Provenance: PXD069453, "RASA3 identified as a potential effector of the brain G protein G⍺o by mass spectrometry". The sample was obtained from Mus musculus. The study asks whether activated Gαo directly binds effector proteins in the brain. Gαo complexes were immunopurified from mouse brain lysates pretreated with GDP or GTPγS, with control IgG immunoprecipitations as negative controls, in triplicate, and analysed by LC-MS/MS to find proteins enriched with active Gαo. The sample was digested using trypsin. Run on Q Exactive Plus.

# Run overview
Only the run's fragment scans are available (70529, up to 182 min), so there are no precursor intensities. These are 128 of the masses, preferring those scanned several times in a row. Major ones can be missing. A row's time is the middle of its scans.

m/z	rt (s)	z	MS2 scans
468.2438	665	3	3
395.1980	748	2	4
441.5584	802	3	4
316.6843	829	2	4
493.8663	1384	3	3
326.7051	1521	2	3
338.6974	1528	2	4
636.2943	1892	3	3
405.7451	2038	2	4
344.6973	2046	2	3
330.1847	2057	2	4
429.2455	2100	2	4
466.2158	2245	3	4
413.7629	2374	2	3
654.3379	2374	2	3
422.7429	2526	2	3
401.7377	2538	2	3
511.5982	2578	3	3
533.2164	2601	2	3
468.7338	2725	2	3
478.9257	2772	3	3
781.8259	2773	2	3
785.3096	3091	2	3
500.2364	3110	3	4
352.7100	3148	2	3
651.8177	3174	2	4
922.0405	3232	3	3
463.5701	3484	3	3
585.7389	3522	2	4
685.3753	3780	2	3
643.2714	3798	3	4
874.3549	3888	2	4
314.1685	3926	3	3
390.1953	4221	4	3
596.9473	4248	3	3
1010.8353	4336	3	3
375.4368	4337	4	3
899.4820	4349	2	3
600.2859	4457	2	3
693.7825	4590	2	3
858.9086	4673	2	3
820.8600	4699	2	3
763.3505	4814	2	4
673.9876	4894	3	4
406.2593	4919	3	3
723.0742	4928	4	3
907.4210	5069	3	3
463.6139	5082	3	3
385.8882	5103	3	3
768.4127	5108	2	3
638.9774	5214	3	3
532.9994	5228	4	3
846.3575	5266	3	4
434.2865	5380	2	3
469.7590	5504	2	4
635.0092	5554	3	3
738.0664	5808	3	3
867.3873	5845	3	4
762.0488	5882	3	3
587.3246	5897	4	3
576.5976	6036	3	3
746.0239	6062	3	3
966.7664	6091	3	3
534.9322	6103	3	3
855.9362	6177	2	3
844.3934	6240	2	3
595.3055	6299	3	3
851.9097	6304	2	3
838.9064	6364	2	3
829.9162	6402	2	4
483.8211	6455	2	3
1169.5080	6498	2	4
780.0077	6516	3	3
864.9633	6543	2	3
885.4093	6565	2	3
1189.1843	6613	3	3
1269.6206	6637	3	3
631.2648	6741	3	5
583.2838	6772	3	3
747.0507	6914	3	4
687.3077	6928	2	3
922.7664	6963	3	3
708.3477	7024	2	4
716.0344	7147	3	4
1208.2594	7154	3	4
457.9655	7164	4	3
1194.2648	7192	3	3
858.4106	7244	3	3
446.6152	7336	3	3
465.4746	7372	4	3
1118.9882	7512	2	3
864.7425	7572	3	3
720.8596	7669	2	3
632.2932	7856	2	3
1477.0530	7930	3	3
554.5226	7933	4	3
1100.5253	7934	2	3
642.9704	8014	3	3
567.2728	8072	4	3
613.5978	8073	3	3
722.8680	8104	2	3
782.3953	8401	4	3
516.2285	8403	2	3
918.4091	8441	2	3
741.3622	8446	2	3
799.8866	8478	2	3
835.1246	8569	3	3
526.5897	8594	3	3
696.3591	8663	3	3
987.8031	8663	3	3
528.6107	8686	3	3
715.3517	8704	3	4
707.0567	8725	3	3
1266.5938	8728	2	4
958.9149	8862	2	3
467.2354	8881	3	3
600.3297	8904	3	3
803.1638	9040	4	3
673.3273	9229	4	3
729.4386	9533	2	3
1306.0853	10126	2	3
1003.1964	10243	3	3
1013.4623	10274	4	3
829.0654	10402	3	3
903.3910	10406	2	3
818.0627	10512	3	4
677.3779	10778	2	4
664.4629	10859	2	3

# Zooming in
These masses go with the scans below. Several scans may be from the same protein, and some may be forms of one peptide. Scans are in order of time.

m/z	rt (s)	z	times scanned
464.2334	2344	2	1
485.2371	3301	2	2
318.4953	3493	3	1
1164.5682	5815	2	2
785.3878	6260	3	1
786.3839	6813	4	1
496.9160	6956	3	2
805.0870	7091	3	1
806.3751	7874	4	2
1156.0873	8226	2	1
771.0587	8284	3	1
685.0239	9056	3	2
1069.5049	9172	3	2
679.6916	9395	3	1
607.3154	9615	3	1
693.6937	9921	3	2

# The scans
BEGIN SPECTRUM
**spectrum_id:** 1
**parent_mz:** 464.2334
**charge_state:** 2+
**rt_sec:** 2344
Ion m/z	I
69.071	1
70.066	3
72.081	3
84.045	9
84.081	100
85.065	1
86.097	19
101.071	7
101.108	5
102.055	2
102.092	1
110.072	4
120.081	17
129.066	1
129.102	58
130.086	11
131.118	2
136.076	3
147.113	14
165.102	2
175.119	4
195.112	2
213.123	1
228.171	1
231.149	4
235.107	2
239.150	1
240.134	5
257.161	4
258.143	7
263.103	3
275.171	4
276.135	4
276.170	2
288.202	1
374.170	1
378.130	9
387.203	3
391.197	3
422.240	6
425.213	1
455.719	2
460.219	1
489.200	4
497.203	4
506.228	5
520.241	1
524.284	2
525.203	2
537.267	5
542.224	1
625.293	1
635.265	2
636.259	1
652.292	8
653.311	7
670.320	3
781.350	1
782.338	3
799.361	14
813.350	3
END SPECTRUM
Peak assignments: 84.045 immonium Q-NH3, 84.081 immonium K-NH3, 101.071 immonium Q, 101.108 a1, 120.081 immonium F, 129.102 y1-H2O, 130.086 y1-NH3, 147.113 y1, 257.161 y2-H2O, 258.143 y2-NH3, 275.171 y2, 276.170 b2, 374.170 b3-NH3, 378.130 int FDD, 391.197 b3, 422.240 y3, 455.719 parent-NH3++, 489.200 b4-NH3, 506.228 b4, 520.241 y4-NH3, 537.267 y4, 635.265 y5-NH3, 636.259 b5-NH3, 652.292 y5, 781.350 b6, 782.338 y6-NH3, 799.361 y6
Peptide: KFDDFQK, firm, 99%

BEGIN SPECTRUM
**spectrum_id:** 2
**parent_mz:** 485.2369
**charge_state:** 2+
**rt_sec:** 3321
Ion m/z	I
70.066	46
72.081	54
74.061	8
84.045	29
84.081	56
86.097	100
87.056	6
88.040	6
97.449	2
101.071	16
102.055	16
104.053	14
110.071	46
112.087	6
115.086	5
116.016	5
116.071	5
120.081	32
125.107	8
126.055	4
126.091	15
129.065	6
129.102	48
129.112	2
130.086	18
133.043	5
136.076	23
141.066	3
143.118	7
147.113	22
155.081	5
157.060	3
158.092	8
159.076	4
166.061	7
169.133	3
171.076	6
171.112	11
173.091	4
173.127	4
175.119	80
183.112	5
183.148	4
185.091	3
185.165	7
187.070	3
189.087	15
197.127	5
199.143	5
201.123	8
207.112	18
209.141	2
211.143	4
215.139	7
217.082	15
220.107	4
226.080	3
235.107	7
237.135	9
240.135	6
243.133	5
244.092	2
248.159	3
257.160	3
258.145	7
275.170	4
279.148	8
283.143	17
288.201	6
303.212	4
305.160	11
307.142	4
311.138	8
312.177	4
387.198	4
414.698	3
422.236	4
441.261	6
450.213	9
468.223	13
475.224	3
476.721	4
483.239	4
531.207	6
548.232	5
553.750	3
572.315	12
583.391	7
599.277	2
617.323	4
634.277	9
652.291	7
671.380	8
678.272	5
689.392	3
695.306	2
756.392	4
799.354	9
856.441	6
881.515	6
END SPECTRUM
Peak assignments: 84.045 immonium Q-NH3, 84.081 immonium K-NH3, 88.040 immonium D, 101.071 immonium Q, 120.081 immonium F, 129.102 y1-H2O, 130.086 y1-NH3, 143.118 a1, 147.113 y1, 171.112 b1, 257.160 y2-H2O, 258.145 y2-NH3, 275.170 y2, 422.236 y3, 476.721 parent-NH3++, 531.207 b4-NH3, 548.232 b4, 634.277 y5-H2O, 652.291 y5, 678.272 b5-NH3, 695.306 b5, 799.354 y6
Peptide: [Acetyl]-KFDDFQK, speculative, 30%; or K[Acetyl]FDDFQK, speculative, 10%
Localization is not certain.

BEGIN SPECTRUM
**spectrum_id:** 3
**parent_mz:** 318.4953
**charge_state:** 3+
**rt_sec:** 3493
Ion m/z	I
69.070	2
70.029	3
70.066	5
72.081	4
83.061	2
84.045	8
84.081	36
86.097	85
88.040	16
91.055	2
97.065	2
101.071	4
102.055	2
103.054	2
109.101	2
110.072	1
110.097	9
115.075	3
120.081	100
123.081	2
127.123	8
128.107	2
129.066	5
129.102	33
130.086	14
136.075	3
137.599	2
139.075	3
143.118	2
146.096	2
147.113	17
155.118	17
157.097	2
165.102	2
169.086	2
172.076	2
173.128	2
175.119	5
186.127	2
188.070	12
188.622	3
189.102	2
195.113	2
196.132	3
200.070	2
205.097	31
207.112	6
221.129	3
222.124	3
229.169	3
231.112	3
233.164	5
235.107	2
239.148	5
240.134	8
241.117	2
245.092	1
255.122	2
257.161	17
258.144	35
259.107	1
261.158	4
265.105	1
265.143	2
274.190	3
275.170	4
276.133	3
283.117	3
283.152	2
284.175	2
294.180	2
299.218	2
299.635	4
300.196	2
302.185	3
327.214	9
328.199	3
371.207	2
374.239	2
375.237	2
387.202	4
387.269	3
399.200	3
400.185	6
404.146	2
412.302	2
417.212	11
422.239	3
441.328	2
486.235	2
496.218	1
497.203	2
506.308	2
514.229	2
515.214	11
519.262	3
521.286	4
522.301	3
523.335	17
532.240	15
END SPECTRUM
Compared with scan 1, this peptide measures about 26.01 Da heavier. The peaks in common include that scan's y1, y2 and y3. Moved by the same mass: scan 1's b2 to 302.185, b3 to 417.212, b4 to 532.240.
Peak assignments: 84.045 immonium Q-NH3, 84.081 immonium K-NH3, 88.040 immonium D, 101.071 immonium Q, 120.081 immonium F, 127.123 a1, 129.102 y1-H2O, 130.086 y1-NH3, 147.113 y1, 155.118 b1, 257.161 y2-H2O, 258.144 y2-NH3, 274.190 a2, 275.170 y2, 284.175 b2-H2O, 302.185 b2, 399.200 b3-H2O, 400.185 y6++, 417.212 b3, 422.239 y3, 514.229 b4-H2O, 515.214 b4-NH3, 532.240 b4
Peptide: [Delta:H(2)C(2)]-KFDDFQK, good, 90%

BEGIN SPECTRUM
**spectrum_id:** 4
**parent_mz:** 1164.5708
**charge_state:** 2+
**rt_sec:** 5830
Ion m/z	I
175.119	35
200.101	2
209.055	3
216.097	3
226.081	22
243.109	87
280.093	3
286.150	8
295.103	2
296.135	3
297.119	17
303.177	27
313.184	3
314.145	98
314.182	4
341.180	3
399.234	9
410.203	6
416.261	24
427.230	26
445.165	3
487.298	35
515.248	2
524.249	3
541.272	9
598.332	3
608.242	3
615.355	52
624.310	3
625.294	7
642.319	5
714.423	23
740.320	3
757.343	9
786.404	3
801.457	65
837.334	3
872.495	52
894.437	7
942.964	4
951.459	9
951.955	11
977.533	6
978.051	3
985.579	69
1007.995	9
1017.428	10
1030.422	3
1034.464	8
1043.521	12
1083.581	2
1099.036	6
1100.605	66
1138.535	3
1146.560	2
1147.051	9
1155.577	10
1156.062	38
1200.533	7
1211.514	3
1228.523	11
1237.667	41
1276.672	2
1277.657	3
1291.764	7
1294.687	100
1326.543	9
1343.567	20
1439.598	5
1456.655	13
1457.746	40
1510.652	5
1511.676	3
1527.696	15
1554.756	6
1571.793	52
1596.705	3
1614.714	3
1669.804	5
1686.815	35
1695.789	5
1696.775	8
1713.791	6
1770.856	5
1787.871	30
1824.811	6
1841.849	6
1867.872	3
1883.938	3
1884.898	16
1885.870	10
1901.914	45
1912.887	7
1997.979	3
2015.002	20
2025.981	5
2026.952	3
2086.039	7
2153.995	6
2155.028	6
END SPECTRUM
Peak assignments: 175.119 y1, 200.101 int QA, 216.097 int NT, 226.081 b2-NH3, 243.109 b2, 286.150 a3, 296.135 b3-H2O, 297.119 b3-NH3, 303.177 y2, 313.184 int QAL, 314.145 b3, 399.234 y3-NH3, 410.203 b4-NH3, 416.261 y3, 427.230 b4, 445.165 int NTDN, 487.298 y4, 524.249 b5-NH3, 541.272 b5, 598.332 y5-NH3, 615.355 y5, 624.310 b6-H2O, 625.294 b6-NH3, 642.319 b6, 714.423 y6, 740.320 b7-NH3, 757.343 b7, 786.404 y14++, 801.457 y7, 872.495 y8, 894.437 y16++, 951.459 y17++, 951.955 y17++ iso1, 985.579 y9, 1007.995 y18++, 1017.428 b9-NH3, 1034.464 b9, 1043.521 y19++, 1083.581 y10-NH3, 1099.036 y20-NH3++, 1100.605 y10, 1155.577 parent-H2O++, 1156.062 parent-NH3++, 1200.533 a11, 1211.514 b11-NH3, 1228.523 b11, 1237.667 y11, 1276.672 y12-H2O, 1277.657 y12-NH3, 1294.687 y12, 1326.543 b12-NH3, 1343.567 b12, 1439.598 b13-NH3, 1456.655 b13, 1457.746 y13, 1510.652 b14-NH3, 1527.696 b14, 1554.756 y14-NH3, 1571.793 y14, 1596.705 b15-H2O, 1614.714 b15, 1669.804 y15-NH3, 1686.815 y15, 1695.789 b16-H2O, 1696.775 b16-NH3, 1713.791 b16, 1770.856 y16-NH3, 1787.871 y16, 1824.811 b17-NH3, 1841.849 b17, 1884.898 y17-NH3, 1901.914 y17, 1912.887 b18, 1997.979 y18-NH3, 2015.002 y18, 2025.981 b19, 2086.039 y19, 2153.995 b20
Peptide: NQALNTDNYGHDLASVQALQR, firm, 99%

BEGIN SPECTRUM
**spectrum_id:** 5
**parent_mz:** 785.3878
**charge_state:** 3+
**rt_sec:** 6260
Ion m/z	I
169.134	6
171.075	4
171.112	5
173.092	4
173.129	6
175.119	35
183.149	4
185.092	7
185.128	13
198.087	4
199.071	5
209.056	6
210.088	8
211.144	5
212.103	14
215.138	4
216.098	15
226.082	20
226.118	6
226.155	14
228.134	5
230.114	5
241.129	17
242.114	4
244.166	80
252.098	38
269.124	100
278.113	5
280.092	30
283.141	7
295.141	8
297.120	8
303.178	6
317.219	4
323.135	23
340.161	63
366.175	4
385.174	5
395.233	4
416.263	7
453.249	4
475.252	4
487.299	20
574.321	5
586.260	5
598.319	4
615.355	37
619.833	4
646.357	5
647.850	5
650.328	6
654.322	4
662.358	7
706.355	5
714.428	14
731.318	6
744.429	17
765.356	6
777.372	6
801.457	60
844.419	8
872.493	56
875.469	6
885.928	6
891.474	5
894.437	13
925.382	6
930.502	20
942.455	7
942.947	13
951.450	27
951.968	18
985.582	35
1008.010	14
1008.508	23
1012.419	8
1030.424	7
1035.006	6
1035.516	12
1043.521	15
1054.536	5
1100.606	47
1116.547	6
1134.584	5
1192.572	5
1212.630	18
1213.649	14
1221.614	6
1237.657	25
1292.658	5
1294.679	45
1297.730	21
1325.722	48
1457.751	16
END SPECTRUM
Against scan 4, the neutral mass is about 26.01 Da heavier. The peaks in common include that scan's y10, y11, y12, y13, y16++, y17++, y18++ and y19++. Moved by the same mass: scan 4's b2 to 269.124, b3 to 340.161, b4 to 453.249.
Peak assignments: 175.119 y1, 185.128 int AL, 198.087 int NT-H2O, 216.098 int NT, 228.134 int LN, 241.129 a2, 252.098 b2-NH3, 269.124 b2, 278.113 int NY, 303.178 y2, 323.135 b3-NH3, 340.161 b3, 366.175 int HDL, 416.263 y3, 453.249 b4, 487.299 y4, 615.355 y5, 647.850 y12++, 650.328 b6-H2O, 714.428 y6, 765.356 b7-H2O, 801.457 y7, 872.493 y8, 885.928 y16-NH3++, 894.437 y16++, 942.455 y17-H2O++, 942.947 y17-NH3++, 951.450 y17++, 985.582 y9, 1008.010 y18++, 1008.508 y18++ iso1, 1035.006 y19-NH3++, 1035.516 y19-NH3++ iso1, 1043.521 y19++, 1100.606 y10, 1237.657 y11, 1294.679 y12, 1457.751 y13
Peptide: [Delta:H(2)C(2)]-NQALNTDNYGHDLASVQALQR, fair, 80%

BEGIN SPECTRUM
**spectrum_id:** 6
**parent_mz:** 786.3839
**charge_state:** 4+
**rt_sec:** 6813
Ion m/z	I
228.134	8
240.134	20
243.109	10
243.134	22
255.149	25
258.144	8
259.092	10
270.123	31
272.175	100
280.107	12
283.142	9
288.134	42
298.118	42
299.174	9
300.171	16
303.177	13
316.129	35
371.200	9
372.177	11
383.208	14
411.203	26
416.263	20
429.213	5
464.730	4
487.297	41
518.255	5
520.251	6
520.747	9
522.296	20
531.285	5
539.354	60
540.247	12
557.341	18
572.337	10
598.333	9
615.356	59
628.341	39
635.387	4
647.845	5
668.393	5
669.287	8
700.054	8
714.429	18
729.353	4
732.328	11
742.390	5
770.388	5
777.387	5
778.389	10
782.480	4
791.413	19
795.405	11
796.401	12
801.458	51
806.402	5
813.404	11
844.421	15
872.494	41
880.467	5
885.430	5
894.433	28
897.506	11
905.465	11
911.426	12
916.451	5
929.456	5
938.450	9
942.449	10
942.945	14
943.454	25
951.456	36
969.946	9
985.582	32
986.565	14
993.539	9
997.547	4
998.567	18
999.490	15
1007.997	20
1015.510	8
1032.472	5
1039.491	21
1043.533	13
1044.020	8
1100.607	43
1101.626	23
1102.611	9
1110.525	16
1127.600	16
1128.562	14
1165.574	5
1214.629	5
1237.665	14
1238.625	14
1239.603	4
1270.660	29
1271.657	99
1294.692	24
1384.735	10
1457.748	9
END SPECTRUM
Compared with scan 4, the neutral mass is about 814.38 Da heavier. Shared peaks include that scan's y10, y11, y12, y13, y16++, y17++, y18++ and y19++.
Peak assignments: 228.134 int LN, 240.134 int EK-H2O, 243.109 int NQ, 243.134 int IE, 258.144 int EK, 259.092 int EE, 272.175 int WI-CO, 288.134 a2, 298.118 b2-H2O, 299.174 int ALN, 300.171 int WI, 303.177 y2, 316.129 b2, 372.177 int IEE, 411.203 b3-H2O, 416.263 y3, 429.213 b3, 487.297 y4, 520.251 b8-H2O++, 520.747 b8-NH3++, 540.247 b4-H2O, 598.333 y5-NH3, 615.356 y5, 647.845 y12++, 669.287 b5-H2O, 714.429 y6, 777.387 y14-H2O++, 801.458 y7, 872.494 y8, 885.430 y16-H2O++, 894.433 y16++, 911.426 b7-H2O, 942.449 y17-H2O++, 942.945 y17-NH3++, 943.454 y17-NH3++ iso1, 951.456 y17++, 985.582 y9, 999.490 y18-NH3++, 1007.997 y18++, 1039.491 b8-H2O, 1043.533 y19++, 1100.607 y10, 1110.525 b9-H2O, 1237.665 y11, 1294.692 y12, 1457.748 y13
Peptide: EWIEEKNQALNTDNYGHDLASVQALQR, firm, 99%

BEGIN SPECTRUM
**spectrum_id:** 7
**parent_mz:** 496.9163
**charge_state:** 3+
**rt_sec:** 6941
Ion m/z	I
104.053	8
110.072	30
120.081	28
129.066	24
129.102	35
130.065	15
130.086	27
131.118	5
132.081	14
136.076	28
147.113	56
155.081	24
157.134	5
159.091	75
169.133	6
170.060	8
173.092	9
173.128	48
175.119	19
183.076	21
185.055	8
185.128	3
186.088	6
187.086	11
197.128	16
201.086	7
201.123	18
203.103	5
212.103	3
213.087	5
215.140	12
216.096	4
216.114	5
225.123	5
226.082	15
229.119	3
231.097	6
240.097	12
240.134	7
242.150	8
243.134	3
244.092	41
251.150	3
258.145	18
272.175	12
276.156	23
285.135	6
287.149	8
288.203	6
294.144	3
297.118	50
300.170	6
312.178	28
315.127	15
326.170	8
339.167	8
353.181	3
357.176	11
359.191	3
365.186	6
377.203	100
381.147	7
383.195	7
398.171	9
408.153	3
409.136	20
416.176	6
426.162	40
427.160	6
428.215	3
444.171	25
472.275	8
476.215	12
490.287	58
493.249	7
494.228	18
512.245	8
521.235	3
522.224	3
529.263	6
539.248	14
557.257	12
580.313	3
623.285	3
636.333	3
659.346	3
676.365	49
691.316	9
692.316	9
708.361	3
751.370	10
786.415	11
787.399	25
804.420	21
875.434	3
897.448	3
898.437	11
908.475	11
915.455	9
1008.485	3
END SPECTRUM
Peak assignments: 129.102 y1-H2O, 130.086 y1-NH3, 147.113 y1, 159.091 immonium W, 173.092 a2, 183.076 b2-H2O, 186.088 int AN, 197.128 int IT-H2O, 201.086 b2, 203.103 int TE-CO, 213.087 int TE-H2O, 215.140 int IT, 216.096 int NE-CO, 225.123 int EL-H2O, 226.082 int NE-H2O, 231.097 int TE, 242.150 int LQ, 243.134 int EL, 244.092 int NE, 258.145 y2-H2O, 272.175 int WI-CO, 276.156 y2, 297.118 b3-H2O, 300.170 int WI, 315.127 b3, 339.167 int NEL-H2O, 357.176 int NEL, 359.191 y3-H2O, 377.203 y3, 416.176 a4, 426.162 b4-H2O, 428.215 int ANEL, 444.171 b4, 472.275 y4-H2O, 490.287 y4, 529.263 a5, 539.248 b5-H2O, 557.257 b5, 659.346 y5-NH3, 676.365 y5, 786.415 y6-H2O, 787.399 y6-NH3, 804.420 y6, 915.455 y7-NH3
Peptide: EANELQQWITEK, firm, 99%

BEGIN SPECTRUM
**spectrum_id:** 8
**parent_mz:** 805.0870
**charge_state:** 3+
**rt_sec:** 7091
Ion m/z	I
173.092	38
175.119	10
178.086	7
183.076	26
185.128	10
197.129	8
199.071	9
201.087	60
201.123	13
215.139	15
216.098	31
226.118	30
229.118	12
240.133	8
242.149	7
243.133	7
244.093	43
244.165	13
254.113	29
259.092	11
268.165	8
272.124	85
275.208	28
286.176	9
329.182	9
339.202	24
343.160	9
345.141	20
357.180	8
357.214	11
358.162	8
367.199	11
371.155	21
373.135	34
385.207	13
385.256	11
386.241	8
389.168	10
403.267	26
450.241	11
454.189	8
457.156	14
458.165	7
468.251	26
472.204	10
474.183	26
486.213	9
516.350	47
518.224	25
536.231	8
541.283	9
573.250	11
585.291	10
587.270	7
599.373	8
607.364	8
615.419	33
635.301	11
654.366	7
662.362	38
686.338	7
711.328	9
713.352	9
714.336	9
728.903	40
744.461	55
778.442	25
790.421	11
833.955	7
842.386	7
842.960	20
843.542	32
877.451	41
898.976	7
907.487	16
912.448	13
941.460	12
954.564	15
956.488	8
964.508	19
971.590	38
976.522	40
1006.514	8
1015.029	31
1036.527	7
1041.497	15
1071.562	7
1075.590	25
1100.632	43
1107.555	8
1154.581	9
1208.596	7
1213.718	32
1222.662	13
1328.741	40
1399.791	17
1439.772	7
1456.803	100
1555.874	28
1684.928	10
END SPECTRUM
Peak assignments: 173.092 a2, 183.076 b2-H2O, 185.128 int AL, 197.129 int LT-H2O, 201.087 b2, 201.123 int EV-CO, 215.139 int LT, 216.098 int TN, 229.118 int EV, 242.149 int LQ, 243.133 int LE, 244.093 int NE, 254.113 b3-H2O, 259.092 int EE, 268.165 int ALT-H2O, 272.124 b3, 275.208 y2, 286.176 int ALT, 329.182 int LTN, 343.160 int VGAD, 345.141 int TNE, 357.180 int EQV, 357.214 a4, 358.162 int EEV, 367.199 b4-H2O, 373.135 int NEE, 385.207 b4, 385.256 y3-H2O, 386.241 y3-NH3, 403.267 y3, 468.251 b5-H2O, 472.204 int NEEV, 474.183 int TNEE, 516.350 y4, 607.364 y10++, 615.419 y5, 711.328 b7-H2O, 728.903 y13++, 744.461 y6, 778.442 y14++, 833.955 y15-H2O++, 842.960 y15++, 843.542 y7, 898.976 y16-NH3++, 907.487 y16++, 954.564 y8-NH3, 964.508 y17++, 971.590 y8, 1006.514 y18-NH3++, 1015.029 y18++, 1071.562 y19++, 1100.632 y9, 1213.718 y10, 1328.741 y11, 1399.791 y12, 1439.772 y13-NH3, 1456.803 y13, 1555.874 y14, 1684.928 y15
Peptide: EAALTNEEVGADLEQVEVLQKK, firm, 99%

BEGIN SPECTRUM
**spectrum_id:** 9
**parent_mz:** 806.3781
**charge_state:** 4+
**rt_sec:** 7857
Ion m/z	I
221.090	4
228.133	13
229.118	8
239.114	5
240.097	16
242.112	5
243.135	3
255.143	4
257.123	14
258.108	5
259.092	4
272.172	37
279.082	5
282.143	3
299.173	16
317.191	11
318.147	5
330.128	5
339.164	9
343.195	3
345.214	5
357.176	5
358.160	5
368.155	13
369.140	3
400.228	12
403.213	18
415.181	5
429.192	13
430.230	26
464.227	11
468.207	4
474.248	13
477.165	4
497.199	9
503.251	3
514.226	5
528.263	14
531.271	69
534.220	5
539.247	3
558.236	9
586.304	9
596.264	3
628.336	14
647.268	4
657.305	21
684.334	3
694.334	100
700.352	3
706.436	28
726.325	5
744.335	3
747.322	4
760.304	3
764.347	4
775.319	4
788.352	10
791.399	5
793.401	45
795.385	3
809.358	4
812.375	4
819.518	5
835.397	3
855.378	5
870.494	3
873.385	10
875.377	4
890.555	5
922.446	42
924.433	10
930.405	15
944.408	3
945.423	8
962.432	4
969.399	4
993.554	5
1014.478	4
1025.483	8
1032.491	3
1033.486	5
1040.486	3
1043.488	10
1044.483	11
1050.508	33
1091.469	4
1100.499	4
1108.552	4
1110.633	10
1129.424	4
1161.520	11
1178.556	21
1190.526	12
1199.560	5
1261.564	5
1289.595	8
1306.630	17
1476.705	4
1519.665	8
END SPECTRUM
Peak assignments: 221.090 int YG, 228.133 int VQ, 229.118 y4-NH3++, 240.097 int QE-H2O, 243.135 int LE, 255.143 y2-NH3, 257.123 int QQ, 258.108 int QE, 259.092 int EE, 272.172 y2, 282.143 b3-H2O, 299.173 int VQA, 318.147 int GLM[Oxidation], 330.128 int AEE, 339.164 int EVQ-H2O, 357.176 int EVQ, 358.160 int EDL, 403.213 y3, 415.181 b4, 474.248 y4, 477.165 int M[Oxidation]AEE, 514.226 int QQQE, 528.263 b5, 531.271 y5, 657.305 b6, 694.334 y6, 726.325 b7-H2O, 744.335 b7, 793.401 y7, 855.378 b8-H2O, 873.385 b8, 922.446 y8, 930.405 b9, 1025.483 b10-H2O, 1032.491 y9-H2O, 1033.486 y9-NH3, 1043.488 b10, 1044.483 b10 iso1, 1050.508 y9, 1178.556 y10, 1190.526 b11, 1261.564 b12, 1289.595 y11-NH3, 1306.630 y11, 1519.665 b14
Peptide: VAEDLESEGLM[Oxidation]AEEVQAVQQQEVYGAMPR, firm, 99%

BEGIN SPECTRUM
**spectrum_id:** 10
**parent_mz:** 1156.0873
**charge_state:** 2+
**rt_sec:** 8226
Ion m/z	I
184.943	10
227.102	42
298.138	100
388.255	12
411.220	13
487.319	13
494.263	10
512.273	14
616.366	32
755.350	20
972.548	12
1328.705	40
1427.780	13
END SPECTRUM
Peak assignments: 227.102 b2, 298.138 b3, 388.255 y3, 411.220 b4, 487.319 y4, 494.263 b5-H2O, 512.273 b5, 616.366 y5, 755.350 b7, 972.548 y8, 1328.705 y12, 1427.780 y13
Peptide: [Delta:H(2)C(2)]-EAALTNEEVGADLEQVEVLQK, good, 90%

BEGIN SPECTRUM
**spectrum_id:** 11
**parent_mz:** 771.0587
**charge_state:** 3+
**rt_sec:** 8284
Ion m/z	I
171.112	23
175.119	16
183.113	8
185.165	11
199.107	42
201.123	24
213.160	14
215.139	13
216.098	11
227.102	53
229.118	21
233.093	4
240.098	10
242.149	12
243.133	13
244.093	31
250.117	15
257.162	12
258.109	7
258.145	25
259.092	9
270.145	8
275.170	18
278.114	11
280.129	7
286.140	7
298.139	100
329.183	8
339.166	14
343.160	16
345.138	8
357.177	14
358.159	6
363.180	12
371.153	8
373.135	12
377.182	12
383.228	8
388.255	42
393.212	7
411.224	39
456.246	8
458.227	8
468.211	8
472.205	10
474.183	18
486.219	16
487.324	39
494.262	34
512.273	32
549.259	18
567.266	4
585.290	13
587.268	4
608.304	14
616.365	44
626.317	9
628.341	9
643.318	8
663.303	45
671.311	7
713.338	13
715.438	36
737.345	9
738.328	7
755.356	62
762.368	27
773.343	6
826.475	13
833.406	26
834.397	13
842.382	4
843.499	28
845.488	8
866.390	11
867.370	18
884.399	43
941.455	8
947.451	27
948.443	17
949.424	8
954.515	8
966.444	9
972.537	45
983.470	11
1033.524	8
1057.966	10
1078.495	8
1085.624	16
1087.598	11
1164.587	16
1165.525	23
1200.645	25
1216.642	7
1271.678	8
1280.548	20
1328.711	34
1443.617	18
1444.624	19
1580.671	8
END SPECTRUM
Same neutral mass as scan 10, in a different charge state. Recurring here: scan 10's b4, b5, b7, y3, y4, y5, y8 and y12.
Peak assignments: 185.165 int VL-CO, 199.107 a2, 201.123 int EV-CO, 213.160 int VL, 215.139 int LT, 216.098 int TN, 227.102 b2, 229.118 int EV, 240.098 int EQ-H2O, 242.149 int LQ, 243.133 int LE, 244.093 int NE, 257.162 y2-H2O, 258.109 int EQ, 258.145 y2-NH3, 259.092 int EE, 270.145 a3, 275.170 y2, 280.129 b3-H2O, 286.140 int EVG, 298.139 b3, 329.183 int LTN, 339.166 int EQV-H2O, 343.160 int VGAD, 357.177 int EQV, 358.159 int EEV, 373.135 int NEE, 383.228 a4, 388.255 y3, 393.212 b4-H2O, 411.224 b4, 456.246 int QVEV, 458.227 int LTNE, 472.205 int NEEV, 474.183 int TNEE, 486.219 int DLEQ, 487.324 y4, 494.262 b5-H2O, 512.273 b5, 608.304 b6-H2O, 616.365 y5, 626.317 b6, 715.438 y6, 737.345 b7-H2O, 738.328 b7-NH3, 755.356 b7, 826.475 y7-NH3, 843.499 y7, 866.390 b8-H2O, 867.370 b8-NH3, 884.399 b8, 954.515 y8-H2O, 966.444 b9-NH3, 972.537 y8, 983.470 b9, 1085.624 y9, 1200.645 y10, 1271.678 y11, 1328.711 y12
Peptide: [Delta:H(2)C(2)]-EAALTNEEVGADLEQVEVLQK, good, 85%

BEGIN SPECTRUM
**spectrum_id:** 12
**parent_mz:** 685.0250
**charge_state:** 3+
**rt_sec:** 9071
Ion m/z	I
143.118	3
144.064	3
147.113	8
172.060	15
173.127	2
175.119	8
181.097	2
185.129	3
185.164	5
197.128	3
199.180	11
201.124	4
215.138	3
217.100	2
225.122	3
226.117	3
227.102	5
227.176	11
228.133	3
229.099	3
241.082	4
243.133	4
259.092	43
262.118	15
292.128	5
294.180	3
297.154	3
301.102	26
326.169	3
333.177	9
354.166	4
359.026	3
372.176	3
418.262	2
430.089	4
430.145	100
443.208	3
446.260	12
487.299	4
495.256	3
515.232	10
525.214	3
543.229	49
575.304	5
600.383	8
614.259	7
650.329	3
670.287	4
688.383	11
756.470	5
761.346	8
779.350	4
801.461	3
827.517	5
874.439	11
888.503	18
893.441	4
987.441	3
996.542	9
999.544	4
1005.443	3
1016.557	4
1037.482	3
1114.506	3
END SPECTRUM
Peak assignments: 147.113 y1, 243.133 b4-H2O++, 333.177 y3, 372.176 b6-H2O++, 446.260 y4, 575.304 y5, 688.383 y6, 761.346 b6, 801.461 y7, 874.439 b7, 888.503 y8, 999.544 y9-NH3, 1016.557 y9, 1037.482 b8
Peptide: M[Oxidation]KQVEELYQSLLELGEK, firm, 99%

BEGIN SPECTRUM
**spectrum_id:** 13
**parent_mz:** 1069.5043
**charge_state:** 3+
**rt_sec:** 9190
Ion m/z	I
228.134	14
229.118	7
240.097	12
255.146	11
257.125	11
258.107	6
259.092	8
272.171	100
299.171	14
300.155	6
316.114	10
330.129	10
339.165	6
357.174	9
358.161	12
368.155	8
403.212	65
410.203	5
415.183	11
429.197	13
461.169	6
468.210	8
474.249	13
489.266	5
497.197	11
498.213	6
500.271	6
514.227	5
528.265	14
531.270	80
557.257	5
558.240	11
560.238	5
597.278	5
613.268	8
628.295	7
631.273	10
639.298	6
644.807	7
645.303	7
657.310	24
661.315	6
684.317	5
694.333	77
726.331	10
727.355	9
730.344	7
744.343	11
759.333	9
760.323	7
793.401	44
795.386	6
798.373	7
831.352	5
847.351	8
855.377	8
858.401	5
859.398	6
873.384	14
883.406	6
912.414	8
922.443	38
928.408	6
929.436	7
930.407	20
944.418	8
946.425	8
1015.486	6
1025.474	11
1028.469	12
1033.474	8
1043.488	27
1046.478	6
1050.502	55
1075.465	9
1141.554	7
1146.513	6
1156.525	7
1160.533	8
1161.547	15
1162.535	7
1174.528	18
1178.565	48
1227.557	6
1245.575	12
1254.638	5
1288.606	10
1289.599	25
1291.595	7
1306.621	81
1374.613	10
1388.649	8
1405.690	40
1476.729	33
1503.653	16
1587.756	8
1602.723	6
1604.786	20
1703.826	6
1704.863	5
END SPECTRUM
Relative to scan 9, this peptide measures about 15.99 Da lighter. Recurring here: that scan's y4, y5, y6, y7, y8, y9, y10 and y11. Shifted by that mass: that scan's b11 to 1174.528, b12 to 1245.575, b14 to 1503.653.
Peak assignments: 228.134 int VQ, 229.118 y4-NH3++, 240.097 int QE-H2O, 255.146 y2-NH3, 257.125 int QQ, 258.107 int QE, 259.092 int EE, 272.171 y2, 299.171 int VQA, 300.155 b3, 316.114 int AED, 330.129 int AEE, 358.161 int EDL, 403.212 y3, 415.183 b4, 429.197 int AEDL, 461.169 int MAEE, 474.249 y4, 500.271 a5, 514.227 int QQQE, 528.265 b5, 531.270 y5, 639.298 b6-H2O, 644.807 y11-H2O++, 645.303 y11-NH3++, 657.310 b6, 694.333 y6, 726.331 b7-H2O, 744.343 b7, 793.401 y7, 855.377 b8-H2O, 873.384 b8, 922.443 y8, 930.407 b9, 1025.474 b10-H2O, 1033.474 y9-NH3, 1043.488 b10, 1050.502 y9, 1156.525 b11-H2O, 1161.547 y10-NH3, 1174.528 b11, 1178.565 y10, 1227.557 b12-H2O, 1245.575 b12, 1288.606 y11-H2O, 1289.599 y11-NH3, 1306.621 y11, 1374.613 b13, 1405.690 y12, 1476.729 y13, 1503.653 b14, 1587.756 y14-NH3, 1602.723 b15, 1604.786 y14
Peptide: VAEDLESEGLMAEEVQAVQQQEVYGAMPR, firm, 99%

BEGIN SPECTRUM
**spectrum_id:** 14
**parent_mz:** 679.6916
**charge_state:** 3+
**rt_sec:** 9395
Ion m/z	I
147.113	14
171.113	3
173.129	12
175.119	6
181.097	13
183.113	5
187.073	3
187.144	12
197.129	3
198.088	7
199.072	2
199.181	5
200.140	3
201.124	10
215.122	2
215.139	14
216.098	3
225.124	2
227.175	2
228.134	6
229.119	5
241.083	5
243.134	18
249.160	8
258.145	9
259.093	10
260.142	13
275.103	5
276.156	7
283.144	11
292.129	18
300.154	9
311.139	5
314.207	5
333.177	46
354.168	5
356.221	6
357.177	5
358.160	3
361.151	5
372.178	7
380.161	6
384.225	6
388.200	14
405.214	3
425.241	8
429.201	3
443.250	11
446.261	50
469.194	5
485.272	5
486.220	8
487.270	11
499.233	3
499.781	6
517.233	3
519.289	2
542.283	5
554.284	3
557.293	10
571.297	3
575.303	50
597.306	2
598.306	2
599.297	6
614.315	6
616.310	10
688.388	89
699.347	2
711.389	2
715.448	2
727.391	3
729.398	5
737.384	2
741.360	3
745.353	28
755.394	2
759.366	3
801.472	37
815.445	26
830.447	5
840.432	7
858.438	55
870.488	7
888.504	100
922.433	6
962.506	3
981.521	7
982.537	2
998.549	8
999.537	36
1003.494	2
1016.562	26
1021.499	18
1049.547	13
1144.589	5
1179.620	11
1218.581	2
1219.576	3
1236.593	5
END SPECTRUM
Relative to scan 12, this peptide measures about 16.00 Da lighter. Shared peaks include scan 12's y1, y3, y4, y5, y6, y7, y8 and y9. Shifted by that mass: that scan's b6 to 745.353, b7 to 858.438, b8 to 1021.499.
Peak assignments: 147.113 y1, 171.113 int LG, 173.129 int SL-CO, 183.113 int SL-H2O, 187.073 int GE, 198.088 int QS-H2O, 199.181 int LL-CO, 200.140 int QV-CO, 201.124 int SL, 215.122 y4-NH3++, 215.139 int EL-CO, 216.098 int QS, 225.124 int EL-H2O, 227.175 int LL, 228.134 int QV, 229.119 int VE, 241.083 int EE-H2O, 243.134 int EL, 258.145 y2-H2O, 259.093 int EE, 260.142 b2, 276.156 y2, 292.129 int YQ, 300.154 int ELG, 314.207 int SLL, 333.177 y3, 354.168 int EEL-H2O, 356.221 int LLE, 357.177 int QVE, 358.160 int VEE, 372.178 int EEL, 388.200 b3, 405.214 int LYQ, 429.201 int ELGE, 443.250 int SLLE, 446.261 y4, 485.272 int KQVE, 486.220 int QVEE, 487.270 b4, 499.781 y9-H2O++, 557.293 y5-H2O, 575.303 y5, 598.306 b5-H2O, 616.310 b5, 688.388 y6, 745.353 b6, 801.472 y7, 830.447 a7, 840.432 b7-H2O, 858.438 b7, 870.488 y8-H2O, 888.504 y8, 998.549 y9-H2O, 999.537 y9-NH3, 1003.494 b8-H2O, 1016.562 y9, 1021.499 b8, 1179.620 y10, 1218.581 b10-H2O, 1219.576 b10-NH3, 1236.593 b10
Peptide: MKQVEELYQSLLELGEK, firm, 99%

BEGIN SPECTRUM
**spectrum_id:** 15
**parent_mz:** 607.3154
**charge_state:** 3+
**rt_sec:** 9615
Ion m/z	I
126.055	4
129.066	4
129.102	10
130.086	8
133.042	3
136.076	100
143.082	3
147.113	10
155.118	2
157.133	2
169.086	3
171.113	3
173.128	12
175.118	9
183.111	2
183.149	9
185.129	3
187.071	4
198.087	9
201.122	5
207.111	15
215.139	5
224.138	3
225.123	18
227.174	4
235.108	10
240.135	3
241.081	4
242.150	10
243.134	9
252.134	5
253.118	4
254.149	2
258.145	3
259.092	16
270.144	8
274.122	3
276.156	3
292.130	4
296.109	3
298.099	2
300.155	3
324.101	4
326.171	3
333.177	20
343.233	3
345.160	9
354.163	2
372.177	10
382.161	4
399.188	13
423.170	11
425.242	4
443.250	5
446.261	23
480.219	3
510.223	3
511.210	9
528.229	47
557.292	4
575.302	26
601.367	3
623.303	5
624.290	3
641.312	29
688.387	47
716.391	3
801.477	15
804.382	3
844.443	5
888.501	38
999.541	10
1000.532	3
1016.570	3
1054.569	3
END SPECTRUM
Compared with scan 14, this peptide measures about 217.13 Da lighter. The peaks in common include that scan's y2, y3, y4, y5, y6, y7, y8 and y9. Moved by the same mass: that scan's b4 to 270.144 (b2 here), b5 to 399.188 (b3 here), b6 to 528.229 (b4 here), b7 to 641.312 (b5 here), b8 to 804.382 (b6 here).
Peak assignments: 129.102 y1-H2O, 130.086 y1-NH3, 136.076 immonium Y, 143.082 a1, 147.113 y1, 171.113 int LG, 173.128 int SL-CO, 183.111 int SL-H2O, 187.071 int GE, 201.122 int SL, 215.139 int EL-CO, 225.123 int EL-H2O, 227.174 int LL, 241.081 int EE-H2O, 242.150 a2, 243.134 int EL, 252.134 b2-H2O, 253.118 b2-NH3, 258.145 y2-H2O, 259.092 int EE, 270.144 b2, 276.156 y2, 292.130 int YQ, 300.155 int ELG, 333.177 y3, 354.163 int EEL-H2O, 372.177 int EEL, 382.161 b3-NH3, 399.188 b3, 443.250 int SLLE, 446.261 y4, 510.223 b4-H2O, 511.210 b4-NH3, 528.229 b4, 557.292 y5-H2O, 575.302 y5, 623.303 b5-H2O, 624.290 b5-NH3, 641.312 b5, 688.387 y6, 801.477 y7, 804.382 b6, 888.501 y8, 999.541 y9-NH3, 1016.570 y9
Peptide: [Acetyl]-QVEELYQSLLELGEK, tentative, 60%

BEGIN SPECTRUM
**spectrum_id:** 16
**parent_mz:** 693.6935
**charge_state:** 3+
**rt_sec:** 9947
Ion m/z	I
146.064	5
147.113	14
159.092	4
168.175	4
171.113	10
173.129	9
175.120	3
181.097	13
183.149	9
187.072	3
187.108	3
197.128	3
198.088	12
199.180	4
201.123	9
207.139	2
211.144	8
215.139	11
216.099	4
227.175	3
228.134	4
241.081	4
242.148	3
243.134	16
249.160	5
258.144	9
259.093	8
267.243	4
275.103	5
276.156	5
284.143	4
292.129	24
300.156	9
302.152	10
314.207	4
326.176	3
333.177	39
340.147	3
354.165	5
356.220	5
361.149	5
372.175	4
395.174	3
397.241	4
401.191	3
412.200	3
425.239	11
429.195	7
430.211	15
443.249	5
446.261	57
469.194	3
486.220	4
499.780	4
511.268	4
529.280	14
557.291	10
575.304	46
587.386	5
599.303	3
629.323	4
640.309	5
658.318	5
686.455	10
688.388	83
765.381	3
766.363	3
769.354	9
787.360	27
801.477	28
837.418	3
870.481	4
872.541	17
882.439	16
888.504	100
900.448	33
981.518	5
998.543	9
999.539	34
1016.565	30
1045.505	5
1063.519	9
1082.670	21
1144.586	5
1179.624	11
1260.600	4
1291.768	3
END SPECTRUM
Compared with scan 14, this peptide measures about 42.01 Da heavier. Shared peaks include that scan's y3, y4, y5, y6, y7, y8, y9 and y10. Moved by the same mass: scan 14's b2 to 302.152, b3 to 430.211, b4 to 529.280, b5 to 658.318, b6 to 787.360.
Peak assignments: 146.064 a1, 147.113 y1, 171.113 int LG, 173.129 int SL-CO, 187.072 int GE, 198.088 int QS-H2O, 199.180 int LL-CO, 201.123 int SL, 215.139 int EL-CO, 216.099 int QS, 227.175 int LL, 228.134 int QV, 241.081 int EE-H2O, 243.134 int EL, 258.144 y2-H2O, 259.093 int EE, 276.156 y2, 284.143 b2-H2O, 292.129 int YQ, 300.156 int ELG, 302.152 b2, 314.207 int SLL, 333.177 y3, 354.165 int EEL-H2O, 356.220 int LLE, 372.175 int EEL, 412.200 b3-H2O, 429.195 int ELGE, 430.211 b3, 443.249 int SLLE, 446.261 y4, 486.220 int QVEE, 499.780 y9-H2O++, 511.268 b4-H2O, 529.280 b4, 557.291 y5-H2O, 575.304 y5, 640.309 b5-H2O, 658.318 b5, 688.388 y6, 769.354 b6-H2O, 787.360 b6, 801.477 y7, 882.439 b7-H2O, 888.504 y8, 900.448 b7, 998.543 y9-H2O, 999.539 y9-NH3, 1016.565 y9, 1045.505 b8-H2O, 1063.519 b8, 1179.624 y10, 1260.600 b10-H2O
Peptide: [Acetyl]-MKQVEELYQSLLELGEK, fair, 75%; or MK[Acetyl]QVEELYQSLLELGEK, speculative, 10%
Localization is not certain.

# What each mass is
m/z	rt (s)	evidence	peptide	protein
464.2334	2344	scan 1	KFDDFQK	Sptan1
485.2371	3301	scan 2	[Acetyl]-KFDDFQK (only a guess)	Sptan1, if the peptide is right
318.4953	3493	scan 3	[Delta:H(2)C(2)]-KFDDFQK	Sptan1
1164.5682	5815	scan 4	NQALNTDNYGHDLASVQALQR	Sptan1
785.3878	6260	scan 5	[Delta:H(2)C(2)]-NQALNTDNYGHDLASVQALQR (uncertain)	Sptan1, if the peptide is right
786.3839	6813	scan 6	EWIEEKNQALNTDNYGHDLASVQALQR	Sptan1
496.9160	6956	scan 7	EANELQQWITEK	Sptan1
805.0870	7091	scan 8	EAALTNEEVGADLEQVEVLQKK	Sptan1
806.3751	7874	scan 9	VAEDLESEGLM[Oxidation]AEEVQAVQQQEVYGAMPR	Sptan1
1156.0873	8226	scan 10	[Delta:H(2)C(2)]-EAALTNEEVGADLEQVEVLQK	Sptan1
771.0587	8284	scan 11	[Delta:H(2)C(2)]-EAALTNEEVGADLEQVEVLQK	Sptan1
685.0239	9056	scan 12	M[Oxidation]KQVEELYQSLLELGEK	Sptan1
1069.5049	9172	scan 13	VAEDLESEGLMAEEVQAVQQQEVYGAMPR	Sptan1
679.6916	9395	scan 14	MKQVEELYQSLLELGEK	Sptan1
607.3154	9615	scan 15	[Acetyl]-QVEELYQSLLELGEK (uncertain)	Sptan1, if the peptide is right
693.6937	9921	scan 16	[Acetyl]-MKQVEELYQSLLELGEK (uncertain)	Sptan1, if the peptide is right

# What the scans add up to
- Scans 1, 3, 4, 6, 7, 8, 9, 10, 11, 12, 13 and 14: 8 peptides of Spectrin alpha chain, non-erythrocytic 1 (Sptan1, P16546). These scans cover residues 1066-1082, 1099-1138, 1153-1181 and 1247-1273 of its 2472 residues. Scans 2, 5, 15 and 16 may belong here too.